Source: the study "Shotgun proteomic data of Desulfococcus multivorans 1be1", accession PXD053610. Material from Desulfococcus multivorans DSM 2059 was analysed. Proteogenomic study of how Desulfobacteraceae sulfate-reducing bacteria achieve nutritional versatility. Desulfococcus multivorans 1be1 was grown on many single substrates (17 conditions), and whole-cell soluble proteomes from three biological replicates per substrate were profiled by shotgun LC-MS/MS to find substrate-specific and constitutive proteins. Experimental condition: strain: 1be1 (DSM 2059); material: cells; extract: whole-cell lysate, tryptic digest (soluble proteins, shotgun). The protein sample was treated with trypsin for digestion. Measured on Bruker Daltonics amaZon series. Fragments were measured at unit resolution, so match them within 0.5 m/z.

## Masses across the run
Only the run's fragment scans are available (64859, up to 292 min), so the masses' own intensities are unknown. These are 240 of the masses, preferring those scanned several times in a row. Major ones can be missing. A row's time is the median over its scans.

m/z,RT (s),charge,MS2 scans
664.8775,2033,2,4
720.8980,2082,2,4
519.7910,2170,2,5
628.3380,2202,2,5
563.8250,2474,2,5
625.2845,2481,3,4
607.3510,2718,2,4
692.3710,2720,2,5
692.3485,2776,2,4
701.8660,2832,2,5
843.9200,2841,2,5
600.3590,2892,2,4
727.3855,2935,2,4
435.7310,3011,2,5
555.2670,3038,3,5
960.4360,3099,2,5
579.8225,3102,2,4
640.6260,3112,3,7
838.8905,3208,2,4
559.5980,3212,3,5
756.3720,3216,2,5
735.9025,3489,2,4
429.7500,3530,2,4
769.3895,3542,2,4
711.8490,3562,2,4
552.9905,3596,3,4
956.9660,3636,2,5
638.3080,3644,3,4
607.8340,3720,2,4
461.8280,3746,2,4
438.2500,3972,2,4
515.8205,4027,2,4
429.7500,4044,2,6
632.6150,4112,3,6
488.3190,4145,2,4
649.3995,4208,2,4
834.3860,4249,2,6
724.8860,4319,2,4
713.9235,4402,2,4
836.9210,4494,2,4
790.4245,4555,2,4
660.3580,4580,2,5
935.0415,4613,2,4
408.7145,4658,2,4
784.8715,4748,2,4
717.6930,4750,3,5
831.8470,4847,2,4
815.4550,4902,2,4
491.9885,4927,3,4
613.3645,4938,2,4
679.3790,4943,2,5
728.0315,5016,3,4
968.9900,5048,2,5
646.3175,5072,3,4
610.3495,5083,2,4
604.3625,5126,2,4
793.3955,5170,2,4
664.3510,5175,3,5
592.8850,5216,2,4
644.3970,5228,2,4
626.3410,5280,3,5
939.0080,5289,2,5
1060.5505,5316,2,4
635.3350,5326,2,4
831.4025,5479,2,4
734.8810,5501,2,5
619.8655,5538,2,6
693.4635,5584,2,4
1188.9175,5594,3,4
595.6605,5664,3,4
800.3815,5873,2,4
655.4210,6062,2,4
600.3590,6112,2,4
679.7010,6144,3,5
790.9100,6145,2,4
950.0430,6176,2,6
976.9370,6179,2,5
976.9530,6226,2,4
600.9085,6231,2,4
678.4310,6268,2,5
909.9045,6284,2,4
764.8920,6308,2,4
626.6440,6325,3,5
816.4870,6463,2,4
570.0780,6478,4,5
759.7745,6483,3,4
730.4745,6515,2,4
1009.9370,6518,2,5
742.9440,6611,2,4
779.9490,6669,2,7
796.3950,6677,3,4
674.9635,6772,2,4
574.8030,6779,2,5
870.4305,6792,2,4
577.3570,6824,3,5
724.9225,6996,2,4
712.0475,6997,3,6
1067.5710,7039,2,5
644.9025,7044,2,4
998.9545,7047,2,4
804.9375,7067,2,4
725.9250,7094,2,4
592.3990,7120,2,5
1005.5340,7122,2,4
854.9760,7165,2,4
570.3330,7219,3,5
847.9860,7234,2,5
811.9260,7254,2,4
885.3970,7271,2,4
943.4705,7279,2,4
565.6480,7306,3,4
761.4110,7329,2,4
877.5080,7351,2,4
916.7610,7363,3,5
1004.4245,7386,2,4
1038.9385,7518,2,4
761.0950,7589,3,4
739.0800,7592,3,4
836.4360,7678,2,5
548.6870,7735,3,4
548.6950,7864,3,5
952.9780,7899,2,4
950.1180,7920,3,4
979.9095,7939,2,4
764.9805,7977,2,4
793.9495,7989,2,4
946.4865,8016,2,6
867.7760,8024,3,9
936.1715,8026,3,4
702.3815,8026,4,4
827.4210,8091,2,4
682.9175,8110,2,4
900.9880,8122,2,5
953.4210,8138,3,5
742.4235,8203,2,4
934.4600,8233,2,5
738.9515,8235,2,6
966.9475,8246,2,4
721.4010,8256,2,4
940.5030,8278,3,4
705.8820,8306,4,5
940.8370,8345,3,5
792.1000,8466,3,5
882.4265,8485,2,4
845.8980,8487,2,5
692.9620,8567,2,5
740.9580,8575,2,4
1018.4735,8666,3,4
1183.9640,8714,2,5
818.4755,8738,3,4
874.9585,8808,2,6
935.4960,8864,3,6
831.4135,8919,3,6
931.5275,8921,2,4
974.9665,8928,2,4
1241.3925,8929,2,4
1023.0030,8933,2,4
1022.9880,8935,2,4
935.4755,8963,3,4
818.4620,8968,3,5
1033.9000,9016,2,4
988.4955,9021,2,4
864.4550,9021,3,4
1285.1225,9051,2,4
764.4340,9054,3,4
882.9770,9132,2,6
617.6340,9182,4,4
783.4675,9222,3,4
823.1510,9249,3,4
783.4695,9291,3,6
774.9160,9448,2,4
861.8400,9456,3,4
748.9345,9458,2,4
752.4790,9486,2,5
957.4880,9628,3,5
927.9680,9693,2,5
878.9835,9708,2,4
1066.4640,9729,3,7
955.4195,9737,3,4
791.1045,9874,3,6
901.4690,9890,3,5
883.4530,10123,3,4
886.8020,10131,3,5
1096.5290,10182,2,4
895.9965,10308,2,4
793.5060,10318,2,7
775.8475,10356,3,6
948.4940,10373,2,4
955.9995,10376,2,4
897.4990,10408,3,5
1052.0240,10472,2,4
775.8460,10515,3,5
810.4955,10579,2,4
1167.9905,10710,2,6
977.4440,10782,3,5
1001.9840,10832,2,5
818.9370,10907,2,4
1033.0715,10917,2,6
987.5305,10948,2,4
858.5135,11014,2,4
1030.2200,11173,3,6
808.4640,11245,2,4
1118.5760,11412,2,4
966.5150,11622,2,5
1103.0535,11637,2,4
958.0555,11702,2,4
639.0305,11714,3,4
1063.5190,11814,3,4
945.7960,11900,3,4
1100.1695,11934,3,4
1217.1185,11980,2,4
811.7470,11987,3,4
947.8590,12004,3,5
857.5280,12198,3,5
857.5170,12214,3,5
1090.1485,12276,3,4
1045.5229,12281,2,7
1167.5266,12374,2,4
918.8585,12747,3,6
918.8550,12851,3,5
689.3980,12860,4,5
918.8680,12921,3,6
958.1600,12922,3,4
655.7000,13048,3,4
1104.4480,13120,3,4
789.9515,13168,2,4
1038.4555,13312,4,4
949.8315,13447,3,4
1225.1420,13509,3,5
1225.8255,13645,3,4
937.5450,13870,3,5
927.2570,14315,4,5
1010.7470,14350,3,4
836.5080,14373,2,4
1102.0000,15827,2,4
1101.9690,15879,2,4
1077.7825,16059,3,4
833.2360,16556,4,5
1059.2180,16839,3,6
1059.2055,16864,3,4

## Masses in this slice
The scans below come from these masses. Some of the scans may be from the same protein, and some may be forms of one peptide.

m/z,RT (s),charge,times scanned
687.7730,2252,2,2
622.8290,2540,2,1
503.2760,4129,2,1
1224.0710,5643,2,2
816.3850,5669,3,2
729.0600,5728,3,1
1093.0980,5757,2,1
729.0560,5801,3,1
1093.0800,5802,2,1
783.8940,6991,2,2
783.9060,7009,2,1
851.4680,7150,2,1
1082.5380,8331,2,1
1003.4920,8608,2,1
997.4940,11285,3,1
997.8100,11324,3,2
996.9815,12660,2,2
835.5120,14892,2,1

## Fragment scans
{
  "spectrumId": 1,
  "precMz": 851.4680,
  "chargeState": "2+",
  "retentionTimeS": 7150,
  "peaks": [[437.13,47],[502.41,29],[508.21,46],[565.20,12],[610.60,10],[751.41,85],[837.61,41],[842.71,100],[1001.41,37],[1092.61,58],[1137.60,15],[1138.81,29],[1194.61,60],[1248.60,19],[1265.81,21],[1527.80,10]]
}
Call: ILIAAQGLGTAQGAFDR (fairly high, 90%)
Peak annotations: 437.13 -> y3, 508.21 -> y4, 565.20 -> y5, 1092.61 -> y11, 837.61 -> b9, 1137.60 -> b12, 1194.61 -> b13, 1265.81 -> b14, 1527.80 -> b16, 1248.60 -> b14-NH3, 610.60 -> b6 or y12++, 842.71 -> parent-H2O++

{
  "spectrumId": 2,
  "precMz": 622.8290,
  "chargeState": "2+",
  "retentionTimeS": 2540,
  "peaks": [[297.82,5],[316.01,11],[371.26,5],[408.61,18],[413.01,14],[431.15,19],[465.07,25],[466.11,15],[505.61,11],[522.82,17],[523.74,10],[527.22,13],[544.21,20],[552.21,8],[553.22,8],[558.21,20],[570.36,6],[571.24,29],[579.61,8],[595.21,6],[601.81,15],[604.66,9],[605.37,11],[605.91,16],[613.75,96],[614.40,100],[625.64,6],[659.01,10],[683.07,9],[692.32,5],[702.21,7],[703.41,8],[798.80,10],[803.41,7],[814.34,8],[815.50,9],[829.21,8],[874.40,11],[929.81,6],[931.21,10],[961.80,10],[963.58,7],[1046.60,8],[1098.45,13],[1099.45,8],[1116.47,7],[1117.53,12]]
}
Call: unknown

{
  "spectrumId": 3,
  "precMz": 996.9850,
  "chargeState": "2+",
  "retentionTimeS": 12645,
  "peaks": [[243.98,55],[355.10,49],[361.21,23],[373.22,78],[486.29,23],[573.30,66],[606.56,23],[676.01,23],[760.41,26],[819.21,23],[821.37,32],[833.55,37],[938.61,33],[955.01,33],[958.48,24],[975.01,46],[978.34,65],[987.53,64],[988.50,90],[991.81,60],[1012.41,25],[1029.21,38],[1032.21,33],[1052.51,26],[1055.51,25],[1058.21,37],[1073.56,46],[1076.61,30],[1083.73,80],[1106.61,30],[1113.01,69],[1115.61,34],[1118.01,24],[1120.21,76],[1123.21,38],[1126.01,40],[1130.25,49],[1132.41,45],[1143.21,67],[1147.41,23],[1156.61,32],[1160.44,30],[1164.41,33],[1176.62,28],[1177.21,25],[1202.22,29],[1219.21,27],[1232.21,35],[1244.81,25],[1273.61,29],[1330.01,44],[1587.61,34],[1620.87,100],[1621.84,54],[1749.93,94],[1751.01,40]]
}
Call: SDVFGVASFYSLFSLEPK (high, 99%)
Peak annotations: 373.22 -> y3, 486.29 -> y4, 573.30 -> y5, 833.55 -> y7, 1083.73 -> y9, 1073.56 -> b10, 1160.44 -> b11, 1273.61 -> b12, 1620.87 -> b15, 1749.93 -> b16, 1055.51 -> b10-H2O, 988.50 -> parent-H2O++, 1621.84 -> b15 iso1, 1751.01 -> b16 iso1

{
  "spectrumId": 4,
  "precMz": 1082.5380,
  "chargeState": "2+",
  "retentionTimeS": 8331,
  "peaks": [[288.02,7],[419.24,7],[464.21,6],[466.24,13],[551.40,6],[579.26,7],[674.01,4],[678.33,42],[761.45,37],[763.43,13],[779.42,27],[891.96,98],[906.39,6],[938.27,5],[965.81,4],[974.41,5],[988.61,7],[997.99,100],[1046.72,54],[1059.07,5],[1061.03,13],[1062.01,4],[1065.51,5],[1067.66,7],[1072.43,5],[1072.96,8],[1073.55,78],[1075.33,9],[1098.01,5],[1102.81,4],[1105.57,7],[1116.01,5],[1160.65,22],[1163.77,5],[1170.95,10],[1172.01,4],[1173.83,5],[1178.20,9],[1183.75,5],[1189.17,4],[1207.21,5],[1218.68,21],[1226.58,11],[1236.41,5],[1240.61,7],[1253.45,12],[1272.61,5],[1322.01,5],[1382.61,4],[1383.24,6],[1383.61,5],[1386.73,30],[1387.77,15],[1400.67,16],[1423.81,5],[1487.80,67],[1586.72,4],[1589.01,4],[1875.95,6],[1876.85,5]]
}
Call: no peptide assigned

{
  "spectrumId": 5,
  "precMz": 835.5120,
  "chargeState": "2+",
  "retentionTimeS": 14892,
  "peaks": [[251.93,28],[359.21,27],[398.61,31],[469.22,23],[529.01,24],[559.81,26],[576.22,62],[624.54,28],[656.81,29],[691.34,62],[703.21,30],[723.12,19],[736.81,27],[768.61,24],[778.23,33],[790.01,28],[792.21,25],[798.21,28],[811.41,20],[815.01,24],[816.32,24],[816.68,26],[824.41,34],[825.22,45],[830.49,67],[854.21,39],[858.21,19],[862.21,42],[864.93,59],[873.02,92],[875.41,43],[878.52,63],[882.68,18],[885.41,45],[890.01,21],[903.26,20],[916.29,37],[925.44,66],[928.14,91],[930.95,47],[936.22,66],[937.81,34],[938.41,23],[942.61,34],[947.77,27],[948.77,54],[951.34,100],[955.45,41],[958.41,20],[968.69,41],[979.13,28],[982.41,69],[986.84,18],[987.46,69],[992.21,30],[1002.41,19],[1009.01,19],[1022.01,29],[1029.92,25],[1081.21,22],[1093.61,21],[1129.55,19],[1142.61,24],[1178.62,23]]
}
Call: unidentified

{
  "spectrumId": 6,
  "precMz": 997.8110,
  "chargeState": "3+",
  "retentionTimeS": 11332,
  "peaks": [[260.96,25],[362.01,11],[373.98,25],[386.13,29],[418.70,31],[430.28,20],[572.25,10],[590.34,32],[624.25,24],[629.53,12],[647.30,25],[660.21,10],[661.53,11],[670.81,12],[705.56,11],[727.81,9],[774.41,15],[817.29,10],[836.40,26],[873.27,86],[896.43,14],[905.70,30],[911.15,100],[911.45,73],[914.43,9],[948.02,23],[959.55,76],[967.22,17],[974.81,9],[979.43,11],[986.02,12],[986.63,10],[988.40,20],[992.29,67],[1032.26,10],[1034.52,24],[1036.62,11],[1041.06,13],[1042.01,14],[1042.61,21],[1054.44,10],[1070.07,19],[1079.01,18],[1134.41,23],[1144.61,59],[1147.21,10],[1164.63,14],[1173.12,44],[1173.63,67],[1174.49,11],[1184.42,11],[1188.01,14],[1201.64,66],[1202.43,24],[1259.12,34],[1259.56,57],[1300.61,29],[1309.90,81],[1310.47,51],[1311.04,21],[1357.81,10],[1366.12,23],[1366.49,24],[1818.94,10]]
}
Call: IFITN[Deamidated]GGPLAGFYSVLC[Carbamidomethyl]QTDPDASPGHR (fairly high, 90%)
Peak annotations: 624.25 -> y6, 836.40 -> y8, 418.70 -> y8++, 670.81 -> y12++, 1144.61 -> y21++, 1173.12 -> y22++, 1201.64 -> y23++, 1259.56 -> y24++, 1309.90 -> y25++, 1366.49 -> y26++, 911.15 -> y26+++, 260.96 -> b2, 590.34 -> b5, 647.30 -> b6, 914.43 -> b9, 1042.61 -> b11, 1079.01 -> b20++, 1184.42 -> b22++, 1034.52 -> y10-H2O, 1300.61 -> y25-H2O++, 572.25 -> b5-H2O, 896.43 -> b9-H2O

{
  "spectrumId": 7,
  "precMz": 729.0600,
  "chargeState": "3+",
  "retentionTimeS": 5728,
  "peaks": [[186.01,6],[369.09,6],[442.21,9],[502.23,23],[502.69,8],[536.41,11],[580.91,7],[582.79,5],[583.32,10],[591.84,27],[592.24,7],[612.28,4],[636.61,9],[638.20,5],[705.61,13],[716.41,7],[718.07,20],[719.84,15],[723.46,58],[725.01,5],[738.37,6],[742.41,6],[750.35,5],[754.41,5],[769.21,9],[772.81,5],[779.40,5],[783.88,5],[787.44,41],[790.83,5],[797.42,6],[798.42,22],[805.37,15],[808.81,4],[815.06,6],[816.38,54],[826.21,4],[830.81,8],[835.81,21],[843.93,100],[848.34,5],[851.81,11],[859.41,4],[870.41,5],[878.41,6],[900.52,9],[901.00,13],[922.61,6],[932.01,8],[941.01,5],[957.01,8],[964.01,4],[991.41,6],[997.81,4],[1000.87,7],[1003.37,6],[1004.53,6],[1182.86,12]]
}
Call: GQSLILVEADRPGVSATSVGTK (high, 99%)
Peak annotations: 592.24 -> y6, 750.35 -> y8, 1003.37 -> y11, 502.23 -> y11++, 787.44 -> y16++, 843.93 -> y17++, 900.52 -> y18++, 957.01 -> y19++, 1000.87 -> y20++, 186.01 -> b2, 612.28 -> b6, 1182.86 -> b11, 591.84 -> b11++, 797.42 -> b16++, 941.01 -> b19++, 369.09 -> b4-NH3, 932.01 -> b19-H2O++, 723.46 -> parent-H2O+++

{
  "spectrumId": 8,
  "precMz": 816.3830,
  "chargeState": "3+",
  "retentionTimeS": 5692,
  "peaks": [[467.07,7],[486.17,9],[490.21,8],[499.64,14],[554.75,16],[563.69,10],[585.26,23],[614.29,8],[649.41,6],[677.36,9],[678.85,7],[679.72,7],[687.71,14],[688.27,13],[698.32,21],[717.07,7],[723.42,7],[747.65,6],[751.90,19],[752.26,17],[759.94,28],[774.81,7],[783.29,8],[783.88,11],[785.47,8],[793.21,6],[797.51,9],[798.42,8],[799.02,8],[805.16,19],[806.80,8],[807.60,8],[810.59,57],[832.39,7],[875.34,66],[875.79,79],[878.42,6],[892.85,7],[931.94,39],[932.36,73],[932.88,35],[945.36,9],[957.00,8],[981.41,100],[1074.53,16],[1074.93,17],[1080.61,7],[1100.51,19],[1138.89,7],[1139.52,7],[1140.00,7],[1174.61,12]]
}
Call: VAEGEVLSC[Carbamidomethyl]GAFTEPDHGSDITR (high, 99%)
Peak annotations: 563.69 -> y10++, 614.29 -> y11++, 687.71 -> y12++, 723.42 -> y13++, 751.90 -> y14++, 875.79 -> y16++, 932.36 -> y17++, 981.41 -> y18++, 1074.93 -> y20++, 1138.89 -> y21++, 759.94 -> y21+++, 1174.61 -> y22++, 486.17 -> b5, 585.26 -> b6, 698.32 -> b7, 945.36 -> b9, 678.85 -> y12-H2O++, 810.59 -> parent-H2O+++

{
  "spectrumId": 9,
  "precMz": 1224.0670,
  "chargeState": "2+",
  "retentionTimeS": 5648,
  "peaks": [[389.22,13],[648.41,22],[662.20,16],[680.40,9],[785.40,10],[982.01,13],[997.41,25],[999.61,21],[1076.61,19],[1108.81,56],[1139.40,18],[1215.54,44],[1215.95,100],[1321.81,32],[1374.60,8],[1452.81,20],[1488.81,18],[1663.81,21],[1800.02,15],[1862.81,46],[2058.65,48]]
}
Call: VAEGEVLSC[Carbamidomethyl]GAFTEPDHGSDITR (fairly high, 90%)
Peak annotations: 389.22 -> y3, 648.41 -> y6, 997.41 -> y9, 1374.60 -> y12, 1862.81 -> y17, 1139.40 -> y21++, 680.40 -> b7-H2O, 785.40 -> y7 or b8, 1215.54 -> parent-H2O++, 1215.95 -> parent-NH3++

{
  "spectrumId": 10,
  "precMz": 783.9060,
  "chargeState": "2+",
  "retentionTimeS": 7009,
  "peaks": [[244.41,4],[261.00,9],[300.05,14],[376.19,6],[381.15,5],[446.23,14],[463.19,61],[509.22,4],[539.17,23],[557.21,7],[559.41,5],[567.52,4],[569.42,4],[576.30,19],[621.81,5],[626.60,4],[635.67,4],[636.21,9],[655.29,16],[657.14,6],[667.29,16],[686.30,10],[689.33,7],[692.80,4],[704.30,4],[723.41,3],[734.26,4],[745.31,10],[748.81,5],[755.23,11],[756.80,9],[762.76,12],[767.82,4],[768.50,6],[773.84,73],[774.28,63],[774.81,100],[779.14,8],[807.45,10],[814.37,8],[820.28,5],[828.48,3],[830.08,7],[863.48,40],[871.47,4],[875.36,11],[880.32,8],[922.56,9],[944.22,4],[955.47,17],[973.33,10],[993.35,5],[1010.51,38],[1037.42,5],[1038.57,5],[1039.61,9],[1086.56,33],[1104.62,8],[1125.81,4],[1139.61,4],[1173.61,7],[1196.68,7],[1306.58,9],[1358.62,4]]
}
Call: EQLGEFSSLISDNK (high, 99%)
Peak annotations: 261.00 -> y2, 376.19 -> y3, 463.19 -> y4, 576.30 -> y5, 689.33 -> y6, 863.48 -> y8, 1010.51 -> y9, 1139.61 -> y10, 1196.68 -> y11, 655.29 -> y12++, 557.21 -> b5, 704.30 -> b6, 1104.62 -> b10, 1306.58 -> b12, 446.23 -> y4-NH3, 539.17 -> b5-H2O, 686.30 -> b6-H2O, 1086.56 -> b10-H2O, 1173.61 -> b11-H2O, 774.81 -> parent-H2O++

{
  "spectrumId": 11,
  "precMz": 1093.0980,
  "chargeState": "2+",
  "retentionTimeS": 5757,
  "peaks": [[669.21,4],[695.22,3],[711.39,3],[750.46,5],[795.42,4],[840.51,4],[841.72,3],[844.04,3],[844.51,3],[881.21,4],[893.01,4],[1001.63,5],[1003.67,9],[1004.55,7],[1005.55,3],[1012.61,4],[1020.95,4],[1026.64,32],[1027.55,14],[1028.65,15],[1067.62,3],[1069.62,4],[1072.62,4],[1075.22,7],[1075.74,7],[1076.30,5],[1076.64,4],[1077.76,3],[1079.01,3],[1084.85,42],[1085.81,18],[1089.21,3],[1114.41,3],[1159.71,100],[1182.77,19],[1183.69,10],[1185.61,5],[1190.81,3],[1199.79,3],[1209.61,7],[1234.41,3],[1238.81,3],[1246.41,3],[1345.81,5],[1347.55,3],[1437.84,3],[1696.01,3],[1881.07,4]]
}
Same neutral mass as scan 7, at another charge and at about the same time. Recurring here: that scan's b11, y8, y11 and y17++.
Call: GQSLILVEADRPGVSATSVGTK (fairly high, 90%)
Peak annotations: 750.46 -> y8, 1003.67 -> y11, 1159.71 -> y12, 1345.81 -> y14, 844.04 -> y17++, 711.39 -> b7, 840.51 -> b8, 1026.64 -> b10, 1182.77 -> b11, 1881.07 -> b19, 1004.55 -> y11 iso1, 1027.55 -> b10 iso1, 1183.69 -> b11 iso1

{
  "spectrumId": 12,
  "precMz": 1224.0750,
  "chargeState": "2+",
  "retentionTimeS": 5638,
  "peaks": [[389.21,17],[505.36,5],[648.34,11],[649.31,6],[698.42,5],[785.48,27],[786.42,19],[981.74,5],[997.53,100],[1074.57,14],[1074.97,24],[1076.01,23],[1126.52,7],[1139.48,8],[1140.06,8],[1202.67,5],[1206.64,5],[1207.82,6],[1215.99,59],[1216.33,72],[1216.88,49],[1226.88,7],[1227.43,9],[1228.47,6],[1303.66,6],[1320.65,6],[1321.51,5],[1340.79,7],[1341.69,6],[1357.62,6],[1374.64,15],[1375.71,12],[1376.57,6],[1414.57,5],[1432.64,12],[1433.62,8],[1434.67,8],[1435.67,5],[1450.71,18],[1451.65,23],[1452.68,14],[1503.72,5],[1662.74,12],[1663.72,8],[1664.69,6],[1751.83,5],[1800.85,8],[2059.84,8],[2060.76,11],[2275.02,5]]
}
Same neutral mass as scan 8, in a different charge state. Shared peaks include that scan's b7, y18++ and y20++.
Call: VAEGEVLSC[Carbamidomethyl]GAFTEPDHGSDITR (high, 99%)
Peak annotations: 389.21 -> y3, 648.34 -> y6, 997.53 -> y9, 1126.52 -> y10, 1227.43 -> y11, 1374.64 -> y12, 981.74 -> y18++, 1074.97 -> y20++, 1139.48 -> y21++, 698.42 -> b7, 1450.71 -> b14, 1357.62 -> y12-NH3, 1202.67 -> b12-H2O, 1303.66 -> b13-H2O, 1432.64 -> b14-H2O, 785.48 -> y7 or b8, 1662.74 -> y15 or b16, 1215.99 -> parent-NH3++, 649.31 -> y6 iso1, 1228.47 -> y11 iso1, 1375.71 -> y12 iso1, 1433.62 -> b14-H2O iso1

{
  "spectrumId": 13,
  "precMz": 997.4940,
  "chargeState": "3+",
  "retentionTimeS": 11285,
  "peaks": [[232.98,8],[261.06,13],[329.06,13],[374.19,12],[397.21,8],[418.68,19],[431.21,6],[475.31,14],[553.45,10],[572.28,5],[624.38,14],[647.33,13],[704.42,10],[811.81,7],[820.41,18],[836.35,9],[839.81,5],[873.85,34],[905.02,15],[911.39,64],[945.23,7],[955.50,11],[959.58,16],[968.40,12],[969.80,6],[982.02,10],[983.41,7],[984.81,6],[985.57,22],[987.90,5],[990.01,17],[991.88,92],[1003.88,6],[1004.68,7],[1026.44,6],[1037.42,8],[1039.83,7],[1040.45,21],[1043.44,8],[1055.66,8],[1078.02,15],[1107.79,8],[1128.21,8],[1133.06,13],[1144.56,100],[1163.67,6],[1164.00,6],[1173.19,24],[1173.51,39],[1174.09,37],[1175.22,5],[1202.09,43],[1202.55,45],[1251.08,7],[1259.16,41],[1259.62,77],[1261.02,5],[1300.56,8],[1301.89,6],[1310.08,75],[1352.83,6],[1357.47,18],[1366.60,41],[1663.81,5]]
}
Against scan 6, the neutral mass is about 0.95 Da lighter. Recurring here: that scan's b2, y6, y8, y8++, y21++ and y22++.
Call: IFITNGGPLAGFYSVLC[Carbamidomethyl]QTDPDASPGHR (fairly high, 90%)
Peak annotations: 553.45 -> y5, 624.38 -> y6, 836.35 -> y8, 418.68 -> y8++, 820.41 -> y15++, 1003.88 -> y18++, 1039.83 -> y19++, 1144.56 -> y21++, 1173.51 -> y22++, 261.06 -> b2, 374.19 -> b3, 475.31 -> b4, 984.81 -> b10, 1078.02 -> b20++, 1164.00 -> y22-H2O++, 572.28 -> b5-NH3, 991.88 -> parent-H2O+++

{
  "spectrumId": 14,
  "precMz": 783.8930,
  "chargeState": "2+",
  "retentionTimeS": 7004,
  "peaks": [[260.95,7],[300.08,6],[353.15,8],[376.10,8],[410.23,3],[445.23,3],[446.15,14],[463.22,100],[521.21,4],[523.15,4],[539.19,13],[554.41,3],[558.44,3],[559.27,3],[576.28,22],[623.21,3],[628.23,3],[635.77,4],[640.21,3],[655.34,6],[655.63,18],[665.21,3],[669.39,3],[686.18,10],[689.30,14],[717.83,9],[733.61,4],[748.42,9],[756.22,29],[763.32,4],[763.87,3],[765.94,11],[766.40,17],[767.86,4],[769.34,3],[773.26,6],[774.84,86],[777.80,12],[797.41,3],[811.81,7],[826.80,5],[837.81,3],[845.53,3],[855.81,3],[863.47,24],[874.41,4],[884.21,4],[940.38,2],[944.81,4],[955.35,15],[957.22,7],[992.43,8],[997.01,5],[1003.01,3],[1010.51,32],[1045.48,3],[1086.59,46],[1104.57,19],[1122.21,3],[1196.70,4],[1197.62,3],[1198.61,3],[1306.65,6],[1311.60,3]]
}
The same precursor as scan 10 and at about the same time. Recurring here: that scan's y3, y4, y5, y6, y8, y9, y11 and y12++.
Call: EQLGEFSSLISDNK (high, 99%)
Peak annotations: 376.10 -> y3, 463.22 -> y4, 576.28 -> y5, 689.30 -> y6, 863.47 -> y8, 1010.51 -> y9, 1196.70 -> y11, 655.63 -> y12++, 1104.57 -> b10, 1306.65 -> b12, 445.23 -> y4-H2O, 446.15 -> y4-NH3, 559.27 -> y5-NH3, 992.43 -> y9-H2O, 353.15 -> b3-H2O, 410.23 -> b4-H2O, 539.19 -> b5-H2O, 686.18 -> b6-H2O, 773.26 -> b7-H2O, 1086.59 -> b10-H2O, 763.32 -> a7, 774.84 -> parent-H2O++, 1197.62 -> y11 iso1

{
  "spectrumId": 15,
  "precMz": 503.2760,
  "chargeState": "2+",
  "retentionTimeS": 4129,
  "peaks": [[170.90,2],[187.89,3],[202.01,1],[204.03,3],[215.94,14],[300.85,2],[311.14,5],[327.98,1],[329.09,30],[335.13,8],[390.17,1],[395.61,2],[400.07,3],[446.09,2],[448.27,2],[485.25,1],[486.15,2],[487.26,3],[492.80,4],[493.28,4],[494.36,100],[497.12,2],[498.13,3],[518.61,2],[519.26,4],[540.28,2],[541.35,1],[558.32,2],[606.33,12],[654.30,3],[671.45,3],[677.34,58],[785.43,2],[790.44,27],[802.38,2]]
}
Call: NTIASAIMGK (high, 99%)
Peak annotations: 204.03 -> y2, 335.13 -> y3, 448.27 -> y4, 519.26 -> y5, 606.33 -> y6, 677.34 -> y7, 790.44 -> y8, 395.61 -> y8++, 215.94 -> b2, 329.09 -> b3, 400.07 -> b4, 487.26 -> b5, 671.45 -> b7, 802.38 -> b8, 311.14 -> b3-H2O, 540.28 -> b6-H2O, 654.30 -> b7-NH3, 785.43 -> b8-NH3, 494.36 -> parent-H2O++

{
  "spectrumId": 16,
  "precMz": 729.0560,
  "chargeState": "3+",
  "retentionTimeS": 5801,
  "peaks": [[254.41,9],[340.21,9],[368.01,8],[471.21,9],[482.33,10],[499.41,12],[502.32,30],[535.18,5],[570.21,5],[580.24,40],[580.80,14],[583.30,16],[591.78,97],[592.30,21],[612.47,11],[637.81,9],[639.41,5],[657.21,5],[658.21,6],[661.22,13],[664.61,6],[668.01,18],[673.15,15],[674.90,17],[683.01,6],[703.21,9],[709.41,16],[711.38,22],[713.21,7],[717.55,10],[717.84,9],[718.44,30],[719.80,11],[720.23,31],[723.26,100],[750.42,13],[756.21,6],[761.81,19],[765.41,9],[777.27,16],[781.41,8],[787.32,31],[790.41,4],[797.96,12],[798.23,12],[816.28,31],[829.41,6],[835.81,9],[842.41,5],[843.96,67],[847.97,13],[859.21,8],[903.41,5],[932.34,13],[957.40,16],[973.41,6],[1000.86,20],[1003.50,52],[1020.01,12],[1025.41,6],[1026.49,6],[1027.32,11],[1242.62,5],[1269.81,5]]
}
Same precursor as scan 7. Recurring here: scan 7's y6, y8, y11, y11++, y16++, y17++, y19++ and y20++.
Call: GQSLILVEADRPGVSATSVGTK (high, 99%)
Peak annotations: 592.30 -> y6, 750.42 -> y8, 1003.50 -> y11, 502.32 -> y11++, 580.24 -> y12++, 637.81 -> y13++, 673.15 -> y14++, 787.32 -> y16++, 843.96 -> y17++, 957.40 -> y19++, 1000.86 -> y20++, 499.41 -> b5, 612.47 -> b6, 711.38 -> b7, 1026.49 -> b10, 591.78 -> b11++, 718.44 -> b14++, 761.81 -> b15++, 847.97 -> b17++, 1020.01 -> b21++, 482.33 -> b5-NH3, 709.41 -> b14-H2O++, 471.21 -> a5, 723.26 -> parent-H2O+++

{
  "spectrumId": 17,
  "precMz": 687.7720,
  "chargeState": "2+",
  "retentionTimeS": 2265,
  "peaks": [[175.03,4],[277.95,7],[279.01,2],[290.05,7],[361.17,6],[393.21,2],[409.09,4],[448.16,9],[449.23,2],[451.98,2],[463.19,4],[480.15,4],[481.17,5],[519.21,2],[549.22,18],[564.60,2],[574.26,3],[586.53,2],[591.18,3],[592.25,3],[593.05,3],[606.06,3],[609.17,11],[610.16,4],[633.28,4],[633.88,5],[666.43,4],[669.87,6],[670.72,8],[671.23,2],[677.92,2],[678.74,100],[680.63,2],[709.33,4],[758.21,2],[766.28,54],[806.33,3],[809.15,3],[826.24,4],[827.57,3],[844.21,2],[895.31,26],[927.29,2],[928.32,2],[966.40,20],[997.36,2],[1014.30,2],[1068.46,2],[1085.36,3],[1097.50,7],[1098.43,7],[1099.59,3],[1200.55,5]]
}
Call: YNMAEGC[Carbamidomethyl]TSADR (high, 99%)
Peak annotations: 175.03 -> y1, 290.05 -> y2, 361.17 -> y3, 448.16 -> y4, 549.22 -> y5, 709.33 -> y6, 766.28 -> y7, 895.31 -> y8, 966.40 -> y9, 1097.50 -> y10, 277.95 -> b2, 409.09 -> b3, 480.15 -> b4, 609.17 -> b5, 826.24 -> b7, 927.29 -> b8, 1014.30 -> b9, 1085.36 -> b10, 463.19 -> b4-NH3, 591.18 -> b5-H2O, 592.25 -> b5-NH3, 809.15 -> b7-NH3, 997.36 -> b9-NH3, 678.74 -> parent-H2O++, 449.23 -> y4 iso1, 610.16 -> b5 iso1

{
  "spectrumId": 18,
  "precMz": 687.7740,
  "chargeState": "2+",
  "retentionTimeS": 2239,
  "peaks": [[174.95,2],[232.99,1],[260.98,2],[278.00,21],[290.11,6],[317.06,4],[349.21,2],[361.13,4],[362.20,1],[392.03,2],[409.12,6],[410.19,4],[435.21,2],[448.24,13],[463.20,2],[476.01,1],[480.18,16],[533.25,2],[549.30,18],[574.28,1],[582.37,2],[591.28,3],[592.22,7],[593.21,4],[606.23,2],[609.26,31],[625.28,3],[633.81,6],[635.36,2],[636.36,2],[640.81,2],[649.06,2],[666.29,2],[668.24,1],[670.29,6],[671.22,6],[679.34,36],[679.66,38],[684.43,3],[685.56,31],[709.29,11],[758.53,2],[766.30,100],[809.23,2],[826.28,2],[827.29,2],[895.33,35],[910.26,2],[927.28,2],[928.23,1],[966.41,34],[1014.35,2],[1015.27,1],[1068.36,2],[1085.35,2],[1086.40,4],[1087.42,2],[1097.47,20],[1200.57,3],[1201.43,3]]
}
The same precursor as scan 17 and at about the same time. Shared peaks include scan 17's y3, y4, y5, y6, y7, y8, y9 and y10.
Call: YNMAEGC[Carbamidomethyl]TSADR (high, 99%)
Peak annotations: 290.11 -> y2, 361.13 -> y3, 448.24 -> y4, 549.30 -> y5, 709.29 -> y6, 766.30 -> y7, 895.33 -> y8, 966.41 -> y9, 1097.47 -> y10, 278.00 -> b2, 409.12 -> b3, 480.18 -> b4, 609.26 -> b5, 666.29 -> b6, 826.28 -> b7, 927.28 -> b8, 1014.35 -> b9, 1085.35 -> b10, 1200.57 -> b11, 260.98 -> b2-NH3, 463.20 -> b4-NH3, 591.28 -> b5-H2O, 592.22 -> b5-NH3, 1068.36 -> b10-NH3, 679.66 -> parent-NH3++, 362.20 -> y3 iso1, 928.23 -> b8 iso1

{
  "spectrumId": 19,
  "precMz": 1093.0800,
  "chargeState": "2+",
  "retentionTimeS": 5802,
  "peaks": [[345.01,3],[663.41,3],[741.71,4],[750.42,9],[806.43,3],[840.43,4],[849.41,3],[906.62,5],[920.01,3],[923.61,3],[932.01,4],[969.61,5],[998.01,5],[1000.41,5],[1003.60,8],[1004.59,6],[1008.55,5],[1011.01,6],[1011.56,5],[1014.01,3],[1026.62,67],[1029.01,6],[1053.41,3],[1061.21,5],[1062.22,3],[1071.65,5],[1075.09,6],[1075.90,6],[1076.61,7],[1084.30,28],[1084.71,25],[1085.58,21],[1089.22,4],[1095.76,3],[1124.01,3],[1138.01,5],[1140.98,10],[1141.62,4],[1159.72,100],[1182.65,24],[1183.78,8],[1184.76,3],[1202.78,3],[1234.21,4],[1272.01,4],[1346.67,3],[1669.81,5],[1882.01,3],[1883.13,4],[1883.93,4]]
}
Same neutral mass as scan 16, at another charge and at about the same time. Shared peaks include that scan's b10, y8 and y11.
Call: GQSLILVEADRPGVSATSVGTK (fairly high, 90%)
Peak annotations: 663.41 -> y7, 750.42 -> y8, 849.41 -> y9, 906.62 -> y10, 1003.60 -> y11, 1159.72 -> y12, 840.43 -> b8, 1026.62 -> b10, 1182.65 -> b11, 969.61 -> b20++, 1141.62 -> y12-H2O, 1008.55 -> b10-H2O, 1084.30 -> parent-H2O++, 1004.59 -> y11 iso1, 1183.78 -> b11 iso1

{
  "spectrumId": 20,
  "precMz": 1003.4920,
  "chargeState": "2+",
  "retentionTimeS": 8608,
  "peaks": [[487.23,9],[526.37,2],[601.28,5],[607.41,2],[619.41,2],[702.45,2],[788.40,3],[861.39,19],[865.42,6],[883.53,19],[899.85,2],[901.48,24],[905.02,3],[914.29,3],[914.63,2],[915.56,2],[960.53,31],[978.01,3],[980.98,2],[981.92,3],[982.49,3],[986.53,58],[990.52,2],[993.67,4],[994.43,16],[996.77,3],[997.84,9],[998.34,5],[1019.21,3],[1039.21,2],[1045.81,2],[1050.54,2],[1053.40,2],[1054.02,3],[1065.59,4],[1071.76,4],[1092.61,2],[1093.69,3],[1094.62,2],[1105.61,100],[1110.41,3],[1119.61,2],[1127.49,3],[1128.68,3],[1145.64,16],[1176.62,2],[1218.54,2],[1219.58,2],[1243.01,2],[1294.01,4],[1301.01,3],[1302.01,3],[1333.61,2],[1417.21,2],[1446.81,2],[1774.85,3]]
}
Call: TTIEVEDIPFPYNPSAGR (high, 99%)
Peak annotations: 487.23 -> y5, 601.28 -> y6, 861.39 -> y8, 1105.61 -> y10, 1218.54 -> y11, 1333.61 -> y12, 788.40 -> b7, 901.48 -> b8, 1145.64 -> b10, 1774.85 -> b16, 990.52 -> y9-H2O, 526.37 -> b5-H2O, 883.53 -> b8-H2O, 1127.49 -> b10-H2O, 994.43 -> parent-H2O++, 1219.58 -> y11 iso1

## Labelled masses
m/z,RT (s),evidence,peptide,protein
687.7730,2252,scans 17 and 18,YNMAEGC[Carbamidomethyl]TSADR,NADH dehydrogenase (Ubiquinone) 24 kDa subunit (S7UZL5)
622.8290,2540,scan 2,not assigned,-
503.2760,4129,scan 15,NTIASAIMGK,Acyl-CoA dehydrogenase domain-containing protein (S7UPL1)
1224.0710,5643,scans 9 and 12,VAEGEVLSC[Carbamidomethyl]GAFTEPDHGSDITR,Acyl-CoA dehydrogenase domain-containing protein (S7UPL1)
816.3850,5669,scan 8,VAEGEVLSC[Carbamidomethyl]GAFTEPDHGSDITR,Acyl-CoA dehydrogenase domain-containing protein (S7UPL1)
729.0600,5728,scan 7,GQSLILVEADRPGVSATSVGTK,Acyl-CoA dehydrogenase domain-containing protein (S7UPL1)
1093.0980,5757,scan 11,GQSLILVEADRPGVSATSVGTK,Acyl-CoA dehydrogenase domain-containing protein (S7UPL1)
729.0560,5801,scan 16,GQSLILVEADRPGVSATSVGTK,Acyl-CoA dehydrogenase domain-containing protein (S7UPL1)
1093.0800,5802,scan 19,GQSLILVEADRPGVSATSVGTK,Acyl-CoA dehydrogenase domain-containing protein (S7UPL1)
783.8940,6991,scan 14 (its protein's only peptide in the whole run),EQLGEFSSLISDNK,atpH (rests on one peptide)
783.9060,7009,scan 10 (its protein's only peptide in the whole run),EQLGEFSSLISDNK,atpH (rests on one peptide)
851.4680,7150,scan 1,ILIAAQGLGTAQGAFDR,Acyl-CoA dehydrogenase domain-containing protein (S7UPL1)
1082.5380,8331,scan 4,not assigned,-
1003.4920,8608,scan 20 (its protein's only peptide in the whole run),TTIEVEDIPFPYNPSAGR,"Putative two component, sigma54 specific, transcriptional regulator (S7TPR9) (rests on one peptide)"
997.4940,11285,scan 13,IFITNGGPLAGFYSVLC[Carbamidomethyl]QTDPDASPGHR,Acyl-CoA dehydrogenase domain-containing protein (S7UPL1)
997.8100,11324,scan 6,IFITN[Deamidated]GGPLAGFYSVLC[Carbamidomethyl]QTDPDASPGHR,Acyl-CoA dehydrogenase domain-containing protein (S7UPL1)
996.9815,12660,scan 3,SDVFGVASFYSLFSLEPK,NADH dehydrogenase (Ubiquinone) 24 kDa subunit (S7UZL5)
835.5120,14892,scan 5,not assigned,-

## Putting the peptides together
- Scans 1, 6, 7, 8, 9, 11, 12, 13, 15, 16 and 19: 5 peptides of Acyl-CoA dehydrogenase domain-containing protein (dsmv_0664, S7UPL1). These scans cover residues 114-136, 155-204, 247-263 and 374-383 of its 385 residues.
- Scans 3, 17 and 18: 2 peptides of NADH dehydrogenase (Ubiquinone) 24 kDa subunit (dsmv_2918, S7UZL5). These scans cover residues 65-82 and 111-122 of its 164 residues.